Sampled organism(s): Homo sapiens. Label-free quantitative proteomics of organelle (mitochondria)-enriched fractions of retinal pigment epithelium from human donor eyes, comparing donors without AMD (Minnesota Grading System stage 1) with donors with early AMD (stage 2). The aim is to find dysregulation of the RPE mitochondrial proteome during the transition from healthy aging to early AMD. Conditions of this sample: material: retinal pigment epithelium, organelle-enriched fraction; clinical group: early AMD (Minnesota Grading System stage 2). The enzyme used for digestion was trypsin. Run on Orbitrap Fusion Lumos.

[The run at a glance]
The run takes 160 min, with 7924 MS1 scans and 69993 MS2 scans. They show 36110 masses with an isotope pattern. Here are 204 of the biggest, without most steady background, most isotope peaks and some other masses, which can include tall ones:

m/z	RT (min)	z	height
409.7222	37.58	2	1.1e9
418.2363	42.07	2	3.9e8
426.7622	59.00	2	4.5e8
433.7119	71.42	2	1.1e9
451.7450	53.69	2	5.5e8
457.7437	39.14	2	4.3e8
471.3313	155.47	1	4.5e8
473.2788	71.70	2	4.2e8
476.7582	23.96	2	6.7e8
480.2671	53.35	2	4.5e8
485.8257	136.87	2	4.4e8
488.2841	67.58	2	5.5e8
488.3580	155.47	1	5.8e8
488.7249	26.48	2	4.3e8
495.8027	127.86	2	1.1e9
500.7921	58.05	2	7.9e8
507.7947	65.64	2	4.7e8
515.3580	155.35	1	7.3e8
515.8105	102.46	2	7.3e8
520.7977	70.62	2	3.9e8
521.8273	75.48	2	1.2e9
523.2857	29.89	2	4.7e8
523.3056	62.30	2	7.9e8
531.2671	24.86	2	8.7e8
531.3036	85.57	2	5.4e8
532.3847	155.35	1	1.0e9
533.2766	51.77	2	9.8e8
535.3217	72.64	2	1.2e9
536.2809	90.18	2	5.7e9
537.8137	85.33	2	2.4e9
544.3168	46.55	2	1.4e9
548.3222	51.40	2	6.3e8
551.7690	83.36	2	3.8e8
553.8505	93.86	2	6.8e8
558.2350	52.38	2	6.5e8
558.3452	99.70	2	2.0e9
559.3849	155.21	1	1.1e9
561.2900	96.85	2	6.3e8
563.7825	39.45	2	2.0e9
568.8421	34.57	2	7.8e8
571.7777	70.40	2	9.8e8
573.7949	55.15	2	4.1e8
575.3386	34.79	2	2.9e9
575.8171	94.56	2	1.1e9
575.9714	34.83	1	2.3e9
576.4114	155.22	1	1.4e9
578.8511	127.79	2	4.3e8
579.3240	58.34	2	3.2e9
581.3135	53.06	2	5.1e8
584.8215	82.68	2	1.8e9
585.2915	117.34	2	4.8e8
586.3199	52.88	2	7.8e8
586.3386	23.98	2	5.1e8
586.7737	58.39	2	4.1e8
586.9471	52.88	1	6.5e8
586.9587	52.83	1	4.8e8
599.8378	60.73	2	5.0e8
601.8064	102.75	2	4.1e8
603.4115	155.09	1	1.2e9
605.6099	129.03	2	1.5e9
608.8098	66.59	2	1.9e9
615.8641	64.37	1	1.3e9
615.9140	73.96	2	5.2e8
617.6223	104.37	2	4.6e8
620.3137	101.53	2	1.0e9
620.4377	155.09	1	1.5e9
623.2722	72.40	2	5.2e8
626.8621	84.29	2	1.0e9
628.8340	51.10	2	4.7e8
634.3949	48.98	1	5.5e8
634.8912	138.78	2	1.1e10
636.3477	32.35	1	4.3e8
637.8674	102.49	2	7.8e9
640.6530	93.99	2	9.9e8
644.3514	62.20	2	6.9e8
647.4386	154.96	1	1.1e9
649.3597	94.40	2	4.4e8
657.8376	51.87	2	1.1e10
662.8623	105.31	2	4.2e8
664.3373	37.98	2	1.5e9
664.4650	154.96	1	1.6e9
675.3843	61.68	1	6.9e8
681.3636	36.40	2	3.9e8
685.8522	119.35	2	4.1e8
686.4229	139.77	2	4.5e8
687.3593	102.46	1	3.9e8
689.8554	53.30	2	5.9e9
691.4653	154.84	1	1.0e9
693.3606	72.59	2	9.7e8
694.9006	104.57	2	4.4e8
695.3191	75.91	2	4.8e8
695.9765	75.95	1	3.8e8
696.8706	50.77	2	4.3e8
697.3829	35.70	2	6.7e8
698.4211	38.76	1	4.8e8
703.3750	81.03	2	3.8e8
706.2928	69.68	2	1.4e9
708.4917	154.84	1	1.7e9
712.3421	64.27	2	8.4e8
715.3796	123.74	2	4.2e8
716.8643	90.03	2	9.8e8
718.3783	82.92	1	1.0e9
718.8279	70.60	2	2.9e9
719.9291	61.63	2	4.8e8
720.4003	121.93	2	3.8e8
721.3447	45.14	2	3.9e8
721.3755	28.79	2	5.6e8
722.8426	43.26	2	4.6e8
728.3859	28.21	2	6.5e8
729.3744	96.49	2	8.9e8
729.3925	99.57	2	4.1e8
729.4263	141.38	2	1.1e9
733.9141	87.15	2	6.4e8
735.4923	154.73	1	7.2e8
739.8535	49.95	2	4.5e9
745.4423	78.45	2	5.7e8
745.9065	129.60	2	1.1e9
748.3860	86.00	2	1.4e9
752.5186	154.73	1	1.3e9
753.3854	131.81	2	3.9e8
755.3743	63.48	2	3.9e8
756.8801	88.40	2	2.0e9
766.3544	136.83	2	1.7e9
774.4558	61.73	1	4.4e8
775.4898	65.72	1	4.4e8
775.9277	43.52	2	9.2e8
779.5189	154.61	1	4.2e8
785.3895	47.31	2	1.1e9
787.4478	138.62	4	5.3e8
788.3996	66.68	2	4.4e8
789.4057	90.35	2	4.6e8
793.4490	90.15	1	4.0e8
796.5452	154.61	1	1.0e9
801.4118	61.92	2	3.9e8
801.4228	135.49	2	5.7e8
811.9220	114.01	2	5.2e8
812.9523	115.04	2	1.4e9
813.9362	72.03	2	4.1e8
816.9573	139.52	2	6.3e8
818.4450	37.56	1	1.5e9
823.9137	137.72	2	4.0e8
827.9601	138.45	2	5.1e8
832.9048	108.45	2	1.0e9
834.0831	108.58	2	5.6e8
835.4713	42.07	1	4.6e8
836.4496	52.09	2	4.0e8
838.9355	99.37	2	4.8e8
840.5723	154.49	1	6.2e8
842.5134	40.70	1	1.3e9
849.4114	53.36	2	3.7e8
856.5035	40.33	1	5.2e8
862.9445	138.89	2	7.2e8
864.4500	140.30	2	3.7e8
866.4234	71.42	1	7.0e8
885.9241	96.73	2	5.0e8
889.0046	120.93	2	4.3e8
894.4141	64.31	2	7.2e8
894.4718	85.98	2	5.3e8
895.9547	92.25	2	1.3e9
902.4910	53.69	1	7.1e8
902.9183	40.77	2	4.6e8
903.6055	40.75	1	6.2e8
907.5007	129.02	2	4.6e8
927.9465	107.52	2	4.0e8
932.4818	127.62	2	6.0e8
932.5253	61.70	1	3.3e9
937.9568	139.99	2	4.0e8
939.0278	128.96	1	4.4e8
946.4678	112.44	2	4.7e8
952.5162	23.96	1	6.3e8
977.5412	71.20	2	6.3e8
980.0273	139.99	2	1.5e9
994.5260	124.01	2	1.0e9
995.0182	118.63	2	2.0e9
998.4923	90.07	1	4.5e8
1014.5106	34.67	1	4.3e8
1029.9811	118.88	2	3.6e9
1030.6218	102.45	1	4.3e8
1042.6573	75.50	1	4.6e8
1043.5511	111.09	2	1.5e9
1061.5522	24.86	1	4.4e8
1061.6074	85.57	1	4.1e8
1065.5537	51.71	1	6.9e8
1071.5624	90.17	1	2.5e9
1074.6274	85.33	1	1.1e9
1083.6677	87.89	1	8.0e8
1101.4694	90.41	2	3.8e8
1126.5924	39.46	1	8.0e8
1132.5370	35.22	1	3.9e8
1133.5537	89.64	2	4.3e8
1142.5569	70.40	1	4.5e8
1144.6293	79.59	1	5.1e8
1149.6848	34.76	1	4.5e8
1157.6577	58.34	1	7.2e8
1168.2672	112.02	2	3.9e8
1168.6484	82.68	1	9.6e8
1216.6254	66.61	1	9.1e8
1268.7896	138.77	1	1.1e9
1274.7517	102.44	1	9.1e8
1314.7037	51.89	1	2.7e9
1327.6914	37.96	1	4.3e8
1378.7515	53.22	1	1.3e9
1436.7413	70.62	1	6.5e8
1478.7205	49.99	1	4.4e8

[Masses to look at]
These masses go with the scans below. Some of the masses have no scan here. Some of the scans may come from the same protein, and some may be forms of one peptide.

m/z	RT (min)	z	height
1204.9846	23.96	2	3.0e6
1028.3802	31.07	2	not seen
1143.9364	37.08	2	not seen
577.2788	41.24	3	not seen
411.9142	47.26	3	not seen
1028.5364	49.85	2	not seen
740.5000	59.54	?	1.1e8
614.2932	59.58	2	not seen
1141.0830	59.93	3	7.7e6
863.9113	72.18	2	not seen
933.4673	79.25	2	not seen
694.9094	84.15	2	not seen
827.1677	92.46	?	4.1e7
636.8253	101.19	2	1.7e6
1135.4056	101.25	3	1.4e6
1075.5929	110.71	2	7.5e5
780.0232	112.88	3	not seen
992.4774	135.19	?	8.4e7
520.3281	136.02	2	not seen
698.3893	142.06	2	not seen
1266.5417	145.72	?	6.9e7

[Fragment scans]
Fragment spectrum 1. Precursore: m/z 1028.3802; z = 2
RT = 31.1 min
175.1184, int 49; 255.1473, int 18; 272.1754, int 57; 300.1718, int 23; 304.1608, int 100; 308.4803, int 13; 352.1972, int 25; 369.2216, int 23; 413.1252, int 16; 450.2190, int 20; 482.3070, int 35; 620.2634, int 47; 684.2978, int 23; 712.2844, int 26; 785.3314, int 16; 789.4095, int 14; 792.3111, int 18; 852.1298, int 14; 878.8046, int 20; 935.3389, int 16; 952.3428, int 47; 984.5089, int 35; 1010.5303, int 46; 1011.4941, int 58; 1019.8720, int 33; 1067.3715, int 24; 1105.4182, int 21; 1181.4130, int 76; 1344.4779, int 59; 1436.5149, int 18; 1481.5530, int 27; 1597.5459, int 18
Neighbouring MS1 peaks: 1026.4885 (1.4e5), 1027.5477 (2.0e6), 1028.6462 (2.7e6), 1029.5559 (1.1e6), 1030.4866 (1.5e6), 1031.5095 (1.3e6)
Sequence: WIC[+57.0215]DHYNDC[+57.0215]GDNSDER
P(correct): 99%
Labelled peaks:
175.1184, int 49 y1; 255.1473, int 18 ?; 272.1754, int 57 a2; 300.1718, int 23 b2; 304.1608, int 100 y2; 308.4803, int 13 ?; 352.1972, int 25 ?; 369.2216, int 23 ?; 413.1252, int 16 int C[+57.0215]DH; 450.2190, int 20 ?; 482.3070, int 35 ?; 620.2634, int 47 y5; 684.2978, int 23 ?; 712.2844, int 26 b5; 785.3314, int 16 ?; 789.4095, int 14 ?; 792.3111, int 18 y7; 852.1298, int 14 ?; 878.8046, int 20 y14²⁺; 935.3389, int 16 y15²⁺; 952.3428, int 47 y8; 984.5089, int 35 ?; 1010.5303, int 46 ?; 1011.4941, int 58 ?; 1019.8720, int 33 p-NH3²⁺; 1067.3715, int 24 y9; 1105.4182, int 21 ?; 1181.4130, int 76 y10; 1344.4779, int 59 y11; 1436.5149, int 18 b11; 1481.5530, int 27 y12; 1597.5459, int 18 ?

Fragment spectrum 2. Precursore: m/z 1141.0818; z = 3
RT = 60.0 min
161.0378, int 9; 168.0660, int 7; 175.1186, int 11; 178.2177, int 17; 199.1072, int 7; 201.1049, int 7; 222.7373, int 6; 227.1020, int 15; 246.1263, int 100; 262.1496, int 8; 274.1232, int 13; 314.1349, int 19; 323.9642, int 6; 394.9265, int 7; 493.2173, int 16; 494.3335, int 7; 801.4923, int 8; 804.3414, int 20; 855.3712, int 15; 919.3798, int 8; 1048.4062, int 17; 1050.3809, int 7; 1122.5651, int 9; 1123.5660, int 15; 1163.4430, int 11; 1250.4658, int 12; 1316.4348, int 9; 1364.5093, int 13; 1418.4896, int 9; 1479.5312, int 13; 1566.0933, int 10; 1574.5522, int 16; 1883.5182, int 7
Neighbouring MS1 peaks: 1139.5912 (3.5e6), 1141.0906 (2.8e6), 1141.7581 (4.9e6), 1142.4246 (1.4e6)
Sequence: C[+57.0215]IPESWQC[+57.0215]DTFNDC[+57.0215]EDNSDEDSSHC[+57.0215]ASR
P(correct): 90%
Labelled peaks:
161.0378, int 9 ?; 168.0660, int 7 ?; 175.1186, int 11 y1; 178.2177, int 17 ?; 199.1072, int 7 int PE-CO; 201.1049, int 7 ?; 222.7373, int 6 ?; 227.1020, int 15 int PE; 246.1263, int 100 a2; 262.1496, int 8 y2; 274.1232, int 13 b2; 314.1349, int 19 int PES; 323.9642, int 6 ?; 394.9265, int 7 ?; 493.2173, int 16 y4; 494.3335, int 7 ?; 801.4923, int 8 ?; 804.3414, int 20 y7; 855.3712, int 15 ?; 919.3798, int 8 y8; 1048.4062, int 17 y9; 1050.3809, int 7 ?; 1122.5651, int 9 ?; 1123.5660, int 15 ?; 1163.4430, int 11 y10; 1250.4658, int 12 y11; 1316.4348, int 9 y22-NH3²⁺; 1364.5093, int 13 y12; 1418.4896, int 9 ?; 1479.5312, int 13 y13; 1566.0933, int 10 ?; 1574.5522, int 16 y26²⁺; 1883.5182, int 7 ?

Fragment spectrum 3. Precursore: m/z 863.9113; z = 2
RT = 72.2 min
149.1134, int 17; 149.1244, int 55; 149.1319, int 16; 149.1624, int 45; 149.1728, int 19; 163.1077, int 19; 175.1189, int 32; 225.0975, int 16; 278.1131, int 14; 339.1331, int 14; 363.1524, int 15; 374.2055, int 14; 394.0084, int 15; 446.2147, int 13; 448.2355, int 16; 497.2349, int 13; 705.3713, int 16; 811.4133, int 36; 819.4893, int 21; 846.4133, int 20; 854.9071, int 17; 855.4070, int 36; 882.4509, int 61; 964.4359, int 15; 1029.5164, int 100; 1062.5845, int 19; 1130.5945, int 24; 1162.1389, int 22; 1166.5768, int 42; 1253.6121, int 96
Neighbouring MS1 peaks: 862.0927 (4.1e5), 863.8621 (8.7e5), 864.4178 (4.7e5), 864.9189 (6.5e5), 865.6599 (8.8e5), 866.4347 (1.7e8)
Sequence: ESTGVSHFATYVAAMR
P(correct): 90%
Labelled peaks:
149.1134, int 17 ?; 149.1244, int 55 ?; 149.1319, int 16 ?; 149.1624, int 45 ?; 149.1728, int 19 ?; 163.1077, int 19 ?; 175.1189, int 32 y1; 225.0975, int 16 int SH; 278.1131, int 14 ?; 339.1331, int 14 ?; 363.1524, int 15 ?; 374.2055, int 14 ?; 394.0084, int 15 ?; 446.2147, int 13 ?; 448.2355, int 16 y4; 497.2349, int 13 ?; 705.3713, int 16 ?; 811.4133, int 36 y7; 819.4893, int 21 ?; 846.4133, int 20 ?; 854.9071, int 17 p-H2O²⁺; 855.4070, int 36 p-NH3²⁺; 882.4509, int 61 y8; 964.4359, int 15 ?; 1029.5164, int 100 y9; 1062.5845, int 19 ?; 1130.5945, int 24 ?; 1162.1389, int 22 ?; 1166.5768, int 42 y10; 1253.6121, int 96 y11

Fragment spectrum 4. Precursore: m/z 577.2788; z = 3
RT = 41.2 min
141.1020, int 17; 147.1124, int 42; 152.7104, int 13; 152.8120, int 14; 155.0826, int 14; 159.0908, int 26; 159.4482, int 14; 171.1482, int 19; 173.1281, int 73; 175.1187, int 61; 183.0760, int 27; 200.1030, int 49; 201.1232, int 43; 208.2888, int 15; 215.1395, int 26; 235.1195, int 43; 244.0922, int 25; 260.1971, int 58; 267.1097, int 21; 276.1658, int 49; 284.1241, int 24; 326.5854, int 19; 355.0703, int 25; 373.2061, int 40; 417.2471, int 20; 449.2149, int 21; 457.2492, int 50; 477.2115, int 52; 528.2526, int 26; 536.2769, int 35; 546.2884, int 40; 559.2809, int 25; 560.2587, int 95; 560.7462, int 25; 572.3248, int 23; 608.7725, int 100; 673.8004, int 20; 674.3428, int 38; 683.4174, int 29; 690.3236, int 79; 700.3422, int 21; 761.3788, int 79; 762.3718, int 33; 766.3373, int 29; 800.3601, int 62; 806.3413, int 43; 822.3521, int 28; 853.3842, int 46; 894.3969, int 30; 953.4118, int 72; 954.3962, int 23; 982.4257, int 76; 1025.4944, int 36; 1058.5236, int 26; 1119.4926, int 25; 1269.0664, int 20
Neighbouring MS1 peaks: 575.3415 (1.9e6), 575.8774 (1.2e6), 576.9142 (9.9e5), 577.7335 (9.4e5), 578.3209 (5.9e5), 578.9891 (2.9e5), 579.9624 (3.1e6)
Sequence: no confident match

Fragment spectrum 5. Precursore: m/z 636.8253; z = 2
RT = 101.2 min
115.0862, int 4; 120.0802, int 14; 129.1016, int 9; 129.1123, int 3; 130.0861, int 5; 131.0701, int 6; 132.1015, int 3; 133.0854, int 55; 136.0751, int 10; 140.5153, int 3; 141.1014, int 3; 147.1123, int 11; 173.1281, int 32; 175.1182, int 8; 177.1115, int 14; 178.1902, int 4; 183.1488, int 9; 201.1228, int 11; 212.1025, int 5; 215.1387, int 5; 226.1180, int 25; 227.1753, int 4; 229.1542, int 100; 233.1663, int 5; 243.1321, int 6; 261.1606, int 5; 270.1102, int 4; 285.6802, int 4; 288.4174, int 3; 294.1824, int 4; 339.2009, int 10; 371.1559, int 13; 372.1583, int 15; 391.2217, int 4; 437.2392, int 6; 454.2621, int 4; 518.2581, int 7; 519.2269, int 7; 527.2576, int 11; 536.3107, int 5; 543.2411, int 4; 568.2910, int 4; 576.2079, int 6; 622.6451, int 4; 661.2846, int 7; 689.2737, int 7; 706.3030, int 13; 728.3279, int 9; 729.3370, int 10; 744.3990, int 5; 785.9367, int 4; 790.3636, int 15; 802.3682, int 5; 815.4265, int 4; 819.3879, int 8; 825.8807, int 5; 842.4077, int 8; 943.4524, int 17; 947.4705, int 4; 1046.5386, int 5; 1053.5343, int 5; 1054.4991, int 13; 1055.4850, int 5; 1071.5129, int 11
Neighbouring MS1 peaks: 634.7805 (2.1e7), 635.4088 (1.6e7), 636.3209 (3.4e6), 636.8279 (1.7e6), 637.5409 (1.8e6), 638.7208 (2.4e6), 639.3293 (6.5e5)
Sequence: IEGENYLPQPI
P(correct): 99%
Labelled peaks:
115.0862, int 4 ?; 120.0802, int 14 ?; 129.1016, int 9 ?; 129.1123, int 3 ?; 130.0861, int 5 ?; 131.0701, int 6 ?; 132.1015, int 3 y1; 133.0854, int 55 ?; 136.0751, int 10 immonium Y; 140.5153, int 3 ?; 141.1014, int 3 ?; 147.1123, int 11 ?; 173.1281, int 32 ?; 175.1182, int 8 ?; 177.1115, int 14 ?; 178.1902, int 4 ?; 183.1488, int 9 ?; 201.1228, int 11 ?; 212.1025, int 5 ?; 215.1387, int 5 a2; 226.1180, int 25 ?; 227.1753, int 4 ?; 229.1542, int 100 y2; 233.1663, int 5 ?; 243.1321, int 6 b2; 261.1606, int 5 ?; 270.1102, int 4 ?; 285.6802, int 4 ?; 288.4174, int 3 ?; 294.1824, int 4 ?; 339.2009, int 10 y3-H2O; 371.1559, int 13 ?; 372.1583, int 15 ?; 391.2217, int 4 ?; 437.2392, int 6 y4-NH3; 454.2621, int 4 y4; 518.2581, int 7 ?; 519.2269, int 7 ?; 527.2576, int 11 ?; 536.3107, int 5 ?; 543.2411, int 4 b5; 568.2910, int 4 ?; 576.2079, int 6 ?; 622.6451, int 4 ?; 661.2846, int 7 ?; 689.2737, int 7 b6-NH3; 706.3030, int 13 b6; 728.3279, int 9 ?; 729.3370, int 10 ?; 744.3990, int 5 ?; 785.9367, int 4 ?; 790.3636, int 15 ?; 802.3682, int 5 b7-NH3; 815.4265, int 4 ?; 819.3879, int 8 b7; 825.8807, int 5 ?; 842.4077, int 8 ?; 943.4524, int 17 ?; 947.4705, int 4 ?; 1046.5386, int 5 ?; 1053.5343, int 5 ?; 1054.4991, int 13 ?; 1055.4850, int 5 ?; 1071.5129, int 11 ?

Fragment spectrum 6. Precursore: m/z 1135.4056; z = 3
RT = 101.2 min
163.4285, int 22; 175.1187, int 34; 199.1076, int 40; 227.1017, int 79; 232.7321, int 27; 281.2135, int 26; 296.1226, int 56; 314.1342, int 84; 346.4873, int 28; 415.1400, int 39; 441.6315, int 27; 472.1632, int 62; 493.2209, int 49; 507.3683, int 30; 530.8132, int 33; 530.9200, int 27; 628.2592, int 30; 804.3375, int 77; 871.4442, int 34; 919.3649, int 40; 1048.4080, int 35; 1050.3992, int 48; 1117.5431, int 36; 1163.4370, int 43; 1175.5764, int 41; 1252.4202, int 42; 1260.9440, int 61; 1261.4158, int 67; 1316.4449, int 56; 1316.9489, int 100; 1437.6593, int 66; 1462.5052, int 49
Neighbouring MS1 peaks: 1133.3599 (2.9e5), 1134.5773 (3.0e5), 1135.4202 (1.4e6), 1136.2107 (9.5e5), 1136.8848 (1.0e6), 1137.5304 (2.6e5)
Sequence: C[+57.0215]IPESWQC[+57.0215]DTFNDC[+57.0215]EDN[-17.0265]SDEDSSHC[+57.0215]ASR
P(correct): 30%
Labelled peaks:
163.4285, int 22 ?; 175.1187, int 34 y1; 199.1076, int 40 ?; 227.1017, int 79 ?; 232.7321, int 27 ?; 281.2135, int 26 ?; 296.1226, int 56 int PES-H2O; 314.1342, int 84 int PES; 346.4873, int 28 ?; 415.1400, int 39 ?; 441.6315, int 27 ?; 472.1632, int 62 int SSHC[+57.0215]; 493.2209, int 49 y4; 507.3683, int 30 ?; 530.8132, int 33 ?; 530.9200, int 27 ?; 628.2592, int 30 ?; 804.3375, int 77 y7; 871.4442, int 34 ?; 919.3649, int 40 y8; 1048.4080, int 35 y9; 1050.3992, int 48 ?; 1117.5431, int 36 ?; 1163.4370, int 43 y10; 1175.5764, int 41 ?; 1252.4202, int 42 y21²⁺; 1260.9440, int 61 ?; 1261.4158, int 67 ?; 1316.4449, int 56 y22²⁺; 1316.9489, int 100 y22²⁺ 13C; 1437.6593, int 66 ?; 1462.5052, int 49 y13

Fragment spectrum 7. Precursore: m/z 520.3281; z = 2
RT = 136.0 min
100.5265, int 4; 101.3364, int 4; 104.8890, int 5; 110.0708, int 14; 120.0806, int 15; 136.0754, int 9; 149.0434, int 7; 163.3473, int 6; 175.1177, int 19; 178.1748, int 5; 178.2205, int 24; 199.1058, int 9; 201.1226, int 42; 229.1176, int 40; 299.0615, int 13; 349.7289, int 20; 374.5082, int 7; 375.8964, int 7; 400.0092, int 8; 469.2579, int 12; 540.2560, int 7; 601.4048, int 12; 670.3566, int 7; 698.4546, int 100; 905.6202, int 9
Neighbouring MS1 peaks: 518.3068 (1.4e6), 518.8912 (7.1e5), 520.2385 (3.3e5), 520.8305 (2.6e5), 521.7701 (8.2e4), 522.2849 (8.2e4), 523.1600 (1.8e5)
Sequence: DLLPSLLLR
P(correct): 99%
Labelled peaks:
100.5265, int 4 ?; 101.3364, int 4 ?; 104.8890, int 5 ?; 110.0708, int 14 ?; 120.0806, int 15 ?; 136.0754, int 9 ?; 149.0434, int 7 ?; 163.3473, int 6 ?; 175.1177, int 19 y1; 178.1748, int 5 ?; 178.2205, int 24 ?; 199.1058, int 9 ?; 201.1226, int 42 a2; 229.1176, int 40 b2; 299.0615, int 13 ?; 349.7289, int 20 y6²⁺; 374.5082, int 7 ?; 375.8964, int 7 ?; 400.0092, int 8 ?; 469.2579, int 12 ?; 540.2560, int 7 ?; 601.4048, int 12 y5; 670.3566, int 7 ?; 698.4546, int 100 y6; 905.6202, int 9 ?

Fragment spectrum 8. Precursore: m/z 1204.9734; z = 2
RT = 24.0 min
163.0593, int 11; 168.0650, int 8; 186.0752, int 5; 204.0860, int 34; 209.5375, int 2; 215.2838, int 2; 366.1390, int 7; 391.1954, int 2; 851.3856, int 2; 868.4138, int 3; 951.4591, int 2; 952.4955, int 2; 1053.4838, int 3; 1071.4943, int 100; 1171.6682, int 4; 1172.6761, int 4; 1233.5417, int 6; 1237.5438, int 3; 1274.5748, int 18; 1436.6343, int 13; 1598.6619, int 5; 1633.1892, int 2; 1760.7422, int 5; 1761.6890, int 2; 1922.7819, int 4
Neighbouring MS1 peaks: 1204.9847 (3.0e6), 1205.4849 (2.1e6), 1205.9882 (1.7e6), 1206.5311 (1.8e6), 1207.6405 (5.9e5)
Sequence: no confident match

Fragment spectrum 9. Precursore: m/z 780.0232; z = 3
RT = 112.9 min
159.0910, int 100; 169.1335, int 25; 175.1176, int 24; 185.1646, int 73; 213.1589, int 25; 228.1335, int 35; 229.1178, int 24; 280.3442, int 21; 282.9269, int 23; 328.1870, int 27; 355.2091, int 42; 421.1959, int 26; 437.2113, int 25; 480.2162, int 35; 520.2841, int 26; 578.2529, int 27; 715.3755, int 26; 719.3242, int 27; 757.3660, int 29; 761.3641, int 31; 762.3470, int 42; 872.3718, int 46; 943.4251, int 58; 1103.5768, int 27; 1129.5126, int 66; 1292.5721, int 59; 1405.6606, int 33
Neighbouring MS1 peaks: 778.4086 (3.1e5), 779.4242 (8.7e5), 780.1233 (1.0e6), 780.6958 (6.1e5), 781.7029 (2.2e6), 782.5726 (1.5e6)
Sequence: VLDPC[+57.0215]QGYLYWADWDTHAK
P(correct): 90%
Labelled peaks:
159.0910, int 100 immonium W; 169.1335, int 25 ?; 175.1176, int 24 ?; 185.1646, int 73 a2; 213.1589, int 25 b2; 228.1335, int 35 ?; 229.1178, int 24 int LD; 280.3442, int 21 ?; 282.9269, int 23 ?; 328.1870, int 27 b3; 355.2091, int 42 y3; 421.1959, int 26 ?; 437.2113, int 25 ?; 480.2162, int 35 ?; 520.2841, int 26 ?; 578.2529, int 27 ?; 715.3755, int 26 ?; 719.3242, int 27 int PC[+57.0215]QGYL; 757.3660, int 29 y6; 761.3641, int 31 ?; 762.3470, int 42 ?; 872.3718, int 46 ?; 943.4251, int 58 y8; 1103.5768, int 27 ?; 1129.5126, int 66 y9; 1292.5721, int 59 y10; 1405.6606, int 33 y11

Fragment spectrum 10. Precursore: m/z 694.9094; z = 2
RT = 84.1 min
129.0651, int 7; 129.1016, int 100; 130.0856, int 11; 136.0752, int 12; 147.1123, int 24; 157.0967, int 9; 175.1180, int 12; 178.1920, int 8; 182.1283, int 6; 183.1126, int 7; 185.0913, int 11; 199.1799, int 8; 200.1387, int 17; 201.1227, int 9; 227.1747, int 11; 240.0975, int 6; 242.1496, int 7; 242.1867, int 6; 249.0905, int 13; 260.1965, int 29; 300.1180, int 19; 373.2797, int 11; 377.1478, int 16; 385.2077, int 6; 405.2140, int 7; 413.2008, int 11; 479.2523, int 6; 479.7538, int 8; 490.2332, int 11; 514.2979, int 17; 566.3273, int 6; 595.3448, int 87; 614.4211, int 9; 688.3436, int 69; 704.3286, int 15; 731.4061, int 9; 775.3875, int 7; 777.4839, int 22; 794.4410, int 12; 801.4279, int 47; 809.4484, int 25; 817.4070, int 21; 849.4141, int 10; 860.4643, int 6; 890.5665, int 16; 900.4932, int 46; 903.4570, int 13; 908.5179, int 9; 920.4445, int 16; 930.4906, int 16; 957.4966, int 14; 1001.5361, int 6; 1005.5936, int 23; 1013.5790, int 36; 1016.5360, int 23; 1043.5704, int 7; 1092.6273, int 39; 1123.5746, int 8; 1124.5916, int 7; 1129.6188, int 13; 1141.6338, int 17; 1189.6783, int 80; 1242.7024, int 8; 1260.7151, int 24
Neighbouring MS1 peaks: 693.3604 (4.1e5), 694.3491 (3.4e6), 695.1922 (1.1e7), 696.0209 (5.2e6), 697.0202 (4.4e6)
Sequence: KAPSDLYQIILK
P(correct): 99%
Labelled peaks:
129.0651, int 7 ?; 129.1016, int 100 y1-H2O; 130.0856, int 11 y1-NH3; 136.0752, int 12 immonium Y; 147.1123, int 24 y1; 157.0967, int 9 int PS-CO; 175.1180, int 12 ?; 178.1920, int 8 ?; 182.1283, int 6 b2-H2O; 183.1126, int 7 b2-NH3; 185.0913, int 11 int PS; 199.1799, int 8 int II-CO; 200.1387, int 17 b2; 201.1227, int 9 ?; 227.1747, int 11 int II; 240.0975, int 6 ?; 242.1496, int 7 int QI; 242.1867, int 6 y2-H2O; 249.0905, int 13 ?; 260.1965, int 29 y2; 300.1180, int 19 int PSD; 373.2797, int 11 y3; 377.1478, int 16 ?; 385.2077, int 6 ?; 405.2140, int 7 int LYQ; 413.2008, int 11 int PSDL; 479.2523, int 6 ?; 479.7538, int 8 ?; 490.2332, int 11 ?; 514.2979, int 17 ?; 566.3273, int 6 ?; 595.3448, int 87 y10²⁺; 614.4211, int 9 y5; 688.3436, int 69 ?; 704.3286, int 15 ?; 731.4061, int 9 ?; 775.3875, int 7 ?; 777.4839, int 22 y6; 794.4410, int 12 ?; 801.4279, int 47 ?; 809.4484, int 25 ?; 817.4070, int 21 ?; 849.4141, int 10 ?; 860.4643, int 6 ?; 890.5665, int 16 y7; 900.4932, int 46 ?; 903.4570, int 13 b8; 908.5179, int 9 ?; 920.4445, int 16 ?; 930.4906, int 16 ?; 957.4966, int 14 ?; 1001.5361, int 6 ?; 1005.5936, int 23 y8; 1013.5790, int 36 ?; 1016.5360, int 23 b9; 1043.5704, int 7 ?; 1092.6273, int 39 y9; 1123.5746, int 8 ?; 1124.5916, int 7 ?; 1129.6188, int 13 b10; 1141.6338, int 17 ?; 1189.6783, int 80 y10; 1242.7024, int 8 b11; 1260.7151, int 24 y11

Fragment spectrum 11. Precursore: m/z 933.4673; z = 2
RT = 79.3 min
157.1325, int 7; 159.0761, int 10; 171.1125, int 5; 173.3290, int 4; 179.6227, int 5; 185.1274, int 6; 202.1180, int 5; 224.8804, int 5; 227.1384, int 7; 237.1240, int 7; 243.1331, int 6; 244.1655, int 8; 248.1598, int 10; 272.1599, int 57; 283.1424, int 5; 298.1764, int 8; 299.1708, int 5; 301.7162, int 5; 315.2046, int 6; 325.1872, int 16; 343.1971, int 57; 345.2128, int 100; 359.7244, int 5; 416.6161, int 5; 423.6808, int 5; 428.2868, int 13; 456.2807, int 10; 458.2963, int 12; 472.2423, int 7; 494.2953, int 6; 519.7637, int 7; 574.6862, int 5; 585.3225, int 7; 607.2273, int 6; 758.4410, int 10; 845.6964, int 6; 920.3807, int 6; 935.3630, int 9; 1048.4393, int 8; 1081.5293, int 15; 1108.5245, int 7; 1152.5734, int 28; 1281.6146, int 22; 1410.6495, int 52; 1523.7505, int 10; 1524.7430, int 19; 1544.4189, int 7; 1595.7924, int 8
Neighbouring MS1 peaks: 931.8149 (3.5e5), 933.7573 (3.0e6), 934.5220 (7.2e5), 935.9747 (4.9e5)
Sequence: TGLAIEEAC[+57.0215]YAQTIPTK
P(correct): 99%
Labelled peaks:
157.1325, int 7 int LA-CO; 159.0761, int 10 b2; 171.1125, int 5 int GL; 173.3290, int 4 ?; 179.6227, int 5 ?; 185.1274, int 6 int LA; 202.1180, int 5 ?; 224.8804, int 5 ?; 227.1384, int 7 ?; 237.1240, int 7 ?; 243.1331, int 6 int IE; 244.1655, int 8 a3; 248.1598, int 10 y2; 272.1599, int 57 b3; 283.1424, int 5 ?; 298.1764, int 8 ?; 299.1708, int 5 ?; 301.7162, int 5 ?; 315.2046, int 6 a4; 325.1872, int 16 b4-H2O; 343.1971, int 57 b4; 345.2128, int 100 y3; 359.7244, int 5 ?; 416.6161, int 5 ?; 423.6808, int 5 ?; 428.2868, int 13 a5; 456.2807, int 10 b5; 458.2963, int 12 y4; 472.2423, int 7 ?; 494.2953, int 6 ?; 519.7637, int 7 ?; 574.6862, int 5 ?; 585.3225, int 7 b6; 607.2273, int 6 ?; 758.4410, int 10 y7; 845.6964, int 6 ?; 920.3807, int 6 ?; 935.3630, int 9 ?; 1048.4393, int 8 ?; 1081.5293, int 15 y9; 1108.5245, int 7 ?; 1152.5734, int 28 y10; 1281.6146, int 22 y11; 1410.6495, int 52 y12; 1523.7505, int 10 y13; 1524.7430, int 19 y13 13C; 1544.4189, int 7 ?; 1595.7924, int 8 ?

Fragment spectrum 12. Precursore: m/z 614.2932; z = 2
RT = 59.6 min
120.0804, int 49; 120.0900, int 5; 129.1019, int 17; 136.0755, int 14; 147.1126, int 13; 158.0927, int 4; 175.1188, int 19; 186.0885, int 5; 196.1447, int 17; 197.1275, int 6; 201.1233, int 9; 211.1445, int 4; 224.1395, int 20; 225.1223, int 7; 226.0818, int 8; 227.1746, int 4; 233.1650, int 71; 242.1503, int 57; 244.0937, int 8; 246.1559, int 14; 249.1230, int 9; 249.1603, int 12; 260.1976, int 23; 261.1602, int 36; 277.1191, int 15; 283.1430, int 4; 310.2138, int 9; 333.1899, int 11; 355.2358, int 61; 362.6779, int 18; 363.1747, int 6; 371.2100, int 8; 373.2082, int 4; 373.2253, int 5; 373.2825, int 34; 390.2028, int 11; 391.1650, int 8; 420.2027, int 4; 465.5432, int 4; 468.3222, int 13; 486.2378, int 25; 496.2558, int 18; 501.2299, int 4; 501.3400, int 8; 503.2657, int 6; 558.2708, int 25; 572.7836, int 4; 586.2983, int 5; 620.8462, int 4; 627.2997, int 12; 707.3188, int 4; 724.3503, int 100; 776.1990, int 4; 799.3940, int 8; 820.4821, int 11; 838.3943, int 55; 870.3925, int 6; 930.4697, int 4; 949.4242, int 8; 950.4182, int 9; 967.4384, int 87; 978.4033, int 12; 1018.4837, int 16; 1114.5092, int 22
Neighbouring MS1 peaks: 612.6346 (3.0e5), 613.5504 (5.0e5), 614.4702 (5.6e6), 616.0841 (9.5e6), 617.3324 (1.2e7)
Sequence: IFENPMYSAR
P(correct): 99%
Labelled peaks:
120.0804, int 49 immonium F; 120.0900, int 5 ?; 129.1019, int 17 ?; 136.0755, int 14 immonium Y; 147.1126, int 13 ?; 158.0927, int 4 y1-NH3; 175.1188, int 19 y1; 186.0885, int 5 ?; 196.1447, int 17 ?; 197.1275, int 6 ?; 201.1233, int 9 ?; 211.1445, int 4 ?; 224.1395, int 20 ?; 225.1223, int 7 ?; 226.0818, int 8 int EN-H2O; 227.1746, int 4 ?; 233.1650, int 71 a2; 242.1503, int 57 ?; 244.0937, int 8 int EN; 246.1559, int 14 y2; 249.1230, int 9 int FE-CO; 249.1603, int 12 ?; 260.1976, int 23 ?; 261.1602, int 36 b2; 277.1191, int 15 int FE; 283.1430, int 4 ?; 310.2138, int 9 ?; 333.1899, int 11 y3; 355.2358, int 61 ?; 362.6779, int 18 y6²⁺; 363.1747, int 6 ?; 371.2100, int 8 ?; 373.2082, int 4 ?; 373.2253, int 5 ?; 373.2825, int 34 ?; 390.2028, int 11 b3; 391.1650, int 8 int FEN; 420.2027, int 4 ?; 465.5432, int 4 ?; 468.3222, int 13 ?; 486.2378, int 25 b4-H2O; 496.2558, int 18 y4; 501.2299, int 4 ?; 501.3400, int 8 ?; 503.2657, int 6 ?; 558.2708, int 25 ?; 572.7836, int 4 ?; 586.2983, int 5 ?; 620.8462, int 4 ?; 627.2997, int 12 y5; 707.3188, int 4 y6-NH3; 724.3503, int 100 y6; 776.1990, int 4 ?; 799.3940, int 8 ?; 820.4821, int 11 ?; 838.3943, int 55 y7; 870.3925, int 6 ?; 930.4697, int 4 ?; 949.4242, int 8 y8-H2O; 950.4182, int 9 y8-NH3; 967.4384, int 87 y8; 978.4033, int 12 ?; 1018.4837, int 16 ?; 1114.5092, int 22 y9

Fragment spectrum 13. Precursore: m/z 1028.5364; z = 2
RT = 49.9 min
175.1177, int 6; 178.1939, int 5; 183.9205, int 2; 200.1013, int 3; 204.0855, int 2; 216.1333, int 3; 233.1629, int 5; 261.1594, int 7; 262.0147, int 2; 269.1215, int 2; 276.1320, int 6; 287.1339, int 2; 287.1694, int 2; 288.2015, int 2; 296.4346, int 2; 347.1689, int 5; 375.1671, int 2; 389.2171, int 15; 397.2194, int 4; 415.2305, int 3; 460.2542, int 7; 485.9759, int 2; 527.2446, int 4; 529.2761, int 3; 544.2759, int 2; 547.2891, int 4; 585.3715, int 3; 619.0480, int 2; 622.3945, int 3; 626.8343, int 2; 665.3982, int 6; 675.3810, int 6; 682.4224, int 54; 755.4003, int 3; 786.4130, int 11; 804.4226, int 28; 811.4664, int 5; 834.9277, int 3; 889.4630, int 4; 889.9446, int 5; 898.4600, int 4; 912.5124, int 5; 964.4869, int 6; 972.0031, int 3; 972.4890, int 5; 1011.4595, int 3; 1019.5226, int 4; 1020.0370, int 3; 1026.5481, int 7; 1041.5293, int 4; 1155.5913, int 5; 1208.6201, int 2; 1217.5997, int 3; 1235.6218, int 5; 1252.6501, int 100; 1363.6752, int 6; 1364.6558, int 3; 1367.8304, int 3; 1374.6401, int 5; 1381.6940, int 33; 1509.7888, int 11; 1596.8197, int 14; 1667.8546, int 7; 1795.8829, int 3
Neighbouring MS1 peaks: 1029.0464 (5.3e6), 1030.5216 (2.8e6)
Sequence: IFQASKEPENTEPPTVIR
P(correct): 99%
Labelled peaks:
175.1177, int 6 y1; 178.1939, int 5 ?; 183.9205, int 2 ?; 200.1013, int 3 int QA; 204.0855, int 2 ?; 216.1333, int 3 int SK; 233.1629, int 5 a2; 261.1594, int 7 b2; 262.0147, int 2 ?; 269.1215, int 2 int QAS-H2O; 276.1320, int 6 int FQ; 287.1339, int 2 int QAS; 287.1694, int 2 int ASK; 288.2015, int 2 y2; 296.4346, int 2 ?; 347.1689, int 5 int FQA; 375.1671, int 2 ?; 389.2171, int 15 b3; 397.2194, int 4 ?; 415.2305, int 3 int QASK; 460.2542, int 7 b4; 485.9759, int 2 ?; 527.2446, int 4 ?; 529.2761, int 3 b5-H2O; 544.2759, int 2 ?; 547.2891, int 4 b5; 585.3715, int 3 y5; 619.0480, int 2 ?; 622.3945, int 3 ?; 626.8343, int 2 y11²⁺; 665.3982, int 6 y6-NH3; 675.3810, int 6 b6; 682.4224, int 54 y6; 755.4003, int 3 y13²⁺; 786.4130, int 11 b7-H2O; 804.4226, int 28 b7; 811.4664, int 5 y7; 834.9277, int 3 ?; 889.4630, int 4 y16-H2O²⁺; 889.9446, int 5 y16-NH3²⁺; 898.4600, int 4 y16²⁺; 912.5124, int 5 y8; 964.4869, int 6 ?; 972.0031, int 3 y17²⁺; 972.4890, int 5 ?; 1011.4595, int 3 ?; 1019.5226, int 4 p-H2O²⁺; 1020.0370, int 3 ?; 1026.5481, int 7 y9; 1041.5293, int 4 ?; 1155.5913, int 5 y10; 1208.6201, int 2 ?; 1217.5997, int 3 ?; 1235.6218, int 5 y11-NH3; 1252.6501, int 100 y11; 1363.6752, int 6 y12-H2O; 1364.6558, int 3 y12-NH3; 1367.8304, int 3 ?; 1374.6401, int 5 b12; 1381.6940, int 33 y12; 1509.7888, int 11 y13; 1596.8197, int 14 y14; 1667.8546, int 7 y15; 1795.8829, int 3 ?

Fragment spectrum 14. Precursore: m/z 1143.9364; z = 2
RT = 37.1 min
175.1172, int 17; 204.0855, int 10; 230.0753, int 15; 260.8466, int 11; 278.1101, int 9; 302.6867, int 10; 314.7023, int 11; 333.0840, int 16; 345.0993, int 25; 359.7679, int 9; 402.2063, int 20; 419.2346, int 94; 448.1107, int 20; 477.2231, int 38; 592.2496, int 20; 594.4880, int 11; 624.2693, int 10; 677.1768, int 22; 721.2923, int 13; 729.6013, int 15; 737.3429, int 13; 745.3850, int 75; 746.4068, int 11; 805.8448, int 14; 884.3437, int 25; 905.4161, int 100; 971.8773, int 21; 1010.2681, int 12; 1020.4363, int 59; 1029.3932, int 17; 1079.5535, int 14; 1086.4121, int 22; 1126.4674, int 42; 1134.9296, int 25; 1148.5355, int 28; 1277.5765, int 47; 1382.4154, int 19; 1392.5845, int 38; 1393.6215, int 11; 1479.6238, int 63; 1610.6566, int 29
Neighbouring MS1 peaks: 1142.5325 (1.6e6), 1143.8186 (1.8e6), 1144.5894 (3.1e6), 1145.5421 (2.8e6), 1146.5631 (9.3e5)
Sequence: DNDC[+57.0215]GDMSDEKDC[+57.0215]PTQPFR
P(correct): 99%
Labelled peaks:
175.1172, int 17 y1; 204.0855, int 10 ?; 230.0753, int 15 b2; 260.8466, int 11 ?; 278.1101, int 9 ?; 302.6867, int 10 ?; 314.7023, int 11 ?; 333.0840, int 16 int DC[+57.0215]G; 345.0993, int 25 b3; 359.7679, int 9 ?; 402.2063, int 20 y3-NH3; 419.2346, int 94 y3; 448.1107, int 20 int DC[+57.0215]GD; 477.2231, int 38 ?; 592.2496, int 20 ?; 594.4880, int 11 ?; 624.2693, int 10 ?; 677.1768, int 22 b6; 721.2923, int 13 ?; 729.6013, int 15 ?; 737.3429, int 13 ?; 745.3850, int 75 y6; 746.4068, int 11 ?; 805.8448, int 14 y13²⁺; 884.3437, int 25 ?; 905.4161, int 100 y7; 971.8773, int 21 y16²⁺; 1010.2681, int 12 b9; 1020.4363, int 59 y8; 1029.3932, int 17 y17²⁺; 1079.5535, int 14 ?; 1086.4121, int 22 y18²⁺; 1126.4674, int 42 ?; 1134.9296, int 25 p-H2O²⁺; 1148.5355, int 28 y9; 1277.5765, int 47 y10; 1382.4154, int 19 b12; 1392.5845, int 38 y11; 1393.6215, int 11 ?; 1479.6238, int 63 y12; 1610.6566, int 29 y13

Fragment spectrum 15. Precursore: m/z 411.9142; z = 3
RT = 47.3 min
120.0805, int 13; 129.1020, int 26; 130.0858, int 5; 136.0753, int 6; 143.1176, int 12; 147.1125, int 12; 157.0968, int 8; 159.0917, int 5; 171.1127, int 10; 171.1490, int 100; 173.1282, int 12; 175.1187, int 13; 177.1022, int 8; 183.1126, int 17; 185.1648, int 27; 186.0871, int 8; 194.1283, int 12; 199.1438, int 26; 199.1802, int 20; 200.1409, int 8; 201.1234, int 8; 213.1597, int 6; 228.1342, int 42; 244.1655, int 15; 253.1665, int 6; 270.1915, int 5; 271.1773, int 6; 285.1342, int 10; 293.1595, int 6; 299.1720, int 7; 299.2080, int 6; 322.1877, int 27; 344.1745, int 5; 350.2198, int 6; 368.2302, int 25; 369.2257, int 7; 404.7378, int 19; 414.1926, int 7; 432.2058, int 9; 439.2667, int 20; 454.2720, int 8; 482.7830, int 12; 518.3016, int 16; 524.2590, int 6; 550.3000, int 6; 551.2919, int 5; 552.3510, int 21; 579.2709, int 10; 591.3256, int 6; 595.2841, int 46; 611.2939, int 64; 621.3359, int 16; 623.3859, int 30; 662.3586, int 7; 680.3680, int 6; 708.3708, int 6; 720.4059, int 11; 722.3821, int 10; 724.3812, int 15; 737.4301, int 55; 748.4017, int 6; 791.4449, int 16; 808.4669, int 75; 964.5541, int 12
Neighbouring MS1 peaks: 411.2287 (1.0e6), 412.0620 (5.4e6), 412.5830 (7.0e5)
Sequence: LRLNPDVLS[-18.0106]PK
P(correct): 90%
Labelled peaks:
120.0805, int 13 ?; 129.1020, int 26 y1-H2O; 130.0858, int 5 y1-NH3; 136.0753, int 6 ?; 143.1176, int 12 ?; 147.1125, int 12 y1; 157.0968, int 8 y3²⁺; 159.0917, int 5 ?; 171.1127, int 10 ?; 171.1490, int 100 ?; 173.1282, int 12 ?; 175.1187, int 13 ?; 177.1022, int 8 ?; 183.1126, int 17 ?; 185.1648, int 27 ?; 186.0871, int 8 ?; 194.1283, int 12 ?; 199.1438, int 26 ?; 199.1802, int 20 ?; 200.1409, int 8 ?; 201.1234, int 8 ?; 213.1597, int 6 ?; 228.1342, int 42 ?; 244.1655, int 15 y2; 253.1665, int 6 b2-NH3; 270.1915, int 5 b2; 271.1773, int 6 ?; 285.1342, int 10 ?; 293.1595, int 6 ?; 299.1720, int 7 ?; 299.2080, int 6 ?; 322.1877, int 27 y9³⁺; 344.1745, int 5 ?; 350.2198, int 6 ?; 368.2302, int 25 ?; 369.2257, int 7 ?; 404.7378, int 19 b7²⁺; 414.1926, int 7 ?; 432.2058, int 9 ?; 439.2667, int 20 ?; 454.2720, int 8 ?; 482.7830, int 12 y9²⁺; 518.3016, int 16 ?; 524.2590, int 6 ?; 550.3000, int 6 ?; 551.2919, int 5 ?; 552.3510, int 21 ?; 579.2709, int 10 ?; 591.3256, int 6 ?; 595.2841, int 46 ?; 611.2939, int 64 ?; 621.3359, int 16 ?; 623.3859, int 30 ?; 662.3586, int 7 ?; 680.3680, int 6 ?; 708.3708, int 6 ?; 720.4059, int 11 ?; 722.3821, int 10 ?; 724.3812, int 15 ?; 737.4301, int 55 ?; 748.4017, int 6 ?; 791.4449, int 16 b7-NH3; 808.4669, int 75 b7; 964.5541, int 12 y9

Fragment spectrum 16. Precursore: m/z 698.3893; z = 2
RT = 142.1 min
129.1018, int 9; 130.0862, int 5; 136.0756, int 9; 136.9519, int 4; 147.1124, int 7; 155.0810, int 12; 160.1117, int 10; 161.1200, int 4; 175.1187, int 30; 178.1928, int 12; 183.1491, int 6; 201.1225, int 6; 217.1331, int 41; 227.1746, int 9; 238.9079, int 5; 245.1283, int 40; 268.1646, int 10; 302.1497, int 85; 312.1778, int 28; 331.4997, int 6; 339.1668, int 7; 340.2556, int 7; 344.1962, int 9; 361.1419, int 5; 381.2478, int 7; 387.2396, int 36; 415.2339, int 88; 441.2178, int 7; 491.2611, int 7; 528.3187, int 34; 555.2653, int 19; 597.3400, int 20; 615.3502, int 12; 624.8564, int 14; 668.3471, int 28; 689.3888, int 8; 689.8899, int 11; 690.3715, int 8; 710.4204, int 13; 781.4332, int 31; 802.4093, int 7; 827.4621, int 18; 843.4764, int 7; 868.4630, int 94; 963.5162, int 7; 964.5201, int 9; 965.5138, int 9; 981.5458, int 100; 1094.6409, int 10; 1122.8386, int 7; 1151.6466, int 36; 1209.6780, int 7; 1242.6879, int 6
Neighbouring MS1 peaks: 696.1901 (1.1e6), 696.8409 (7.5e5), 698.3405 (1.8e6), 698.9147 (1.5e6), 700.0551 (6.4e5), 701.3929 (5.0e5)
Sequence: EERPRILSIWP
P(correct): 45%
Labelled peaks:
129.1018, int 9 ?; 130.0862, int 5 ?; 136.0756, int 9 ?; 136.9519, int 4 ?; 147.1124, int 7 ?; 155.0810, int 12 ?; 160.1117, int 10 ?; 161.1200, int 4 ?; 175.1187, int 30 ?; 178.1928, int 12 ?; 183.1491, int 6 ?; 201.1225, int 6 int LS; 217.1331, int 41 ?; 227.1746, int 9 int IL; 238.9079, int 5 ?; 245.1283, int 40 ?; 268.1646, int 10 ?; 302.1497, int 85 y2; 312.1778, int 28 ?; 331.4997, int 6 ?; 339.1668, int 7 ?; 340.2556, int 7 ?; 344.1962, int 9 ?; 361.1419, int 5 ?; 381.2478, int 7 ?; 387.2396, int 36 ?; 415.2339, int 88 y3; 441.2178, int 7 ?; 491.2611, int 7 ?; 528.3187, int 34 ?; 555.2653, int 19 ?; 597.3400, int 20 y5-H2O; 615.3502, int 12 y5; 624.8564, int 14 ?; 668.3471, int 28 b5; 689.3888, int 8 p-H2O²⁺; 689.8899, int 11 p-H2O²⁺ 13C; 690.3715, int 8 ?; 710.4204, int 13 y6-H2O; 781.4332, int 31 b6; 802.4093, int 7 ?; 827.4621, int 18 ?; 843.4764, int 7 ?; 868.4630, int 94 ?; 963.5162, int 7 ?; 964.5201, int 9 b8-NH3; 965.5138, int 9 ?; 981.5458, int 100 b8; 1094.6409, int 10 b9; 1122.8386, int 7 ?; 1151.6466, int 36 ?; 1209.6780, int 7 ?; 1242.6879, int 6 ?

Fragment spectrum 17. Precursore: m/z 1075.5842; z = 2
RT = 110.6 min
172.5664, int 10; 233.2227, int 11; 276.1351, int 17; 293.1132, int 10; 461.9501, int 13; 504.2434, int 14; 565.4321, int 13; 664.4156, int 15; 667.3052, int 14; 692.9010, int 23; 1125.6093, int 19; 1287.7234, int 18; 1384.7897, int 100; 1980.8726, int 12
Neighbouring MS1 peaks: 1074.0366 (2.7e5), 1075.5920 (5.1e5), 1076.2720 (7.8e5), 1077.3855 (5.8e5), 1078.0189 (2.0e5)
Sequence: GFAVYEVPPELVGQPAVHLK
P(correct): 90%
Labelled peaks:
172.5664, int 10 ?; 233.2227, int 11 ?; 276.1351, int 17 b3; 293.1132, int 10 int YE; 461.9501, int 13 ?; 504.2434, int 14 ?; 565.4321, int 13 ?; 664.4156, int 15 y6; 667.3052, int 14 b6; 692.9010, int 23 y13²⁺; 1125.6093, int 19 ?; 1287.7234, int 18 y12; 1384.7897, int 100 y13; 1980.8726, int 12 ?

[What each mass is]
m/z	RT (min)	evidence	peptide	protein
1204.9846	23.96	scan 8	unassigned	-
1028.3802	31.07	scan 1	WIC[+57.0215]DHYNDC[+57.0215]GDNSDER	LRP2
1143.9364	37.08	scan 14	DNDC[+57.0215]GDMSDEKDC[+57.0215]PTQPFR	LRP2
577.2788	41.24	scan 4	unassigned	-
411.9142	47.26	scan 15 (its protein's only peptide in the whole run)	LRLNPDVLS[-18.0106]PK	CYP11B2 (rests on one peptide)
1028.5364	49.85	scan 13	IFQASKEPENTEPPTVIR	LRP2
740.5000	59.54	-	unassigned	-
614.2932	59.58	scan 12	IFENPMYSAR	LRP2
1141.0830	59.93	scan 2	C[+57.0215]IPESWQC[+57.0215]DTFNDC[+57.0215]EDNSDEDSSHC[+57.0215]ASR	LRP2
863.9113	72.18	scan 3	ESTGVSHFATYVAAMR	ABHD11
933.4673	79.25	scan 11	TGLAIEEAC[+57.0215]YAQTIPTK	AUH
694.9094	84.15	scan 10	KAPSDLYQIILK	CAPN1
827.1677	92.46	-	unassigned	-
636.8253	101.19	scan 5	IEGENYLPQPI	SELENOT
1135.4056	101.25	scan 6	C[+57.0215]IPESWQC[+57.0215]DTFNDC[+57.0215]EDN[-17.0265]SDEDSSHC[+57.0215]ASR (only a guess)	LRP2, if the peptide is right
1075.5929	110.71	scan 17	GFAVYEVPPELVGQPAVHLK	CAPN1
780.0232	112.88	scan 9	VLDPC[+57.0215]QGYLYWADWDTHAK	LRP2
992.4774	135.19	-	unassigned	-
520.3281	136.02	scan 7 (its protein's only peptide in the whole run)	DLLPSLLLR	VPS13B (rests on one peptide)
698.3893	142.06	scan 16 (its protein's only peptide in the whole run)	EERPRILSIWP (only a guess)	LRRC9, if the peptide is right (rests on one peptide)
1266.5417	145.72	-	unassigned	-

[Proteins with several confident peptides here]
- Scans 1, 2, 9, 12, 13 and 14: 6 peptides of Low-density lipoprotein receptor-related protein 2 (LRP2, P98164). These scans cover residues 1293-1311, 2300-2317, 2513-2531, 3606-3633, 3776-3791 and 4520-4529 of its 4655 residues. Scan 6 may belong here too.
- Scans 10 and 17: 2 peptides of Calpain-1 catalytic subunit (CAPN1, P07384). These scans cover residues 229-240 and 442-461 of its 714 residues.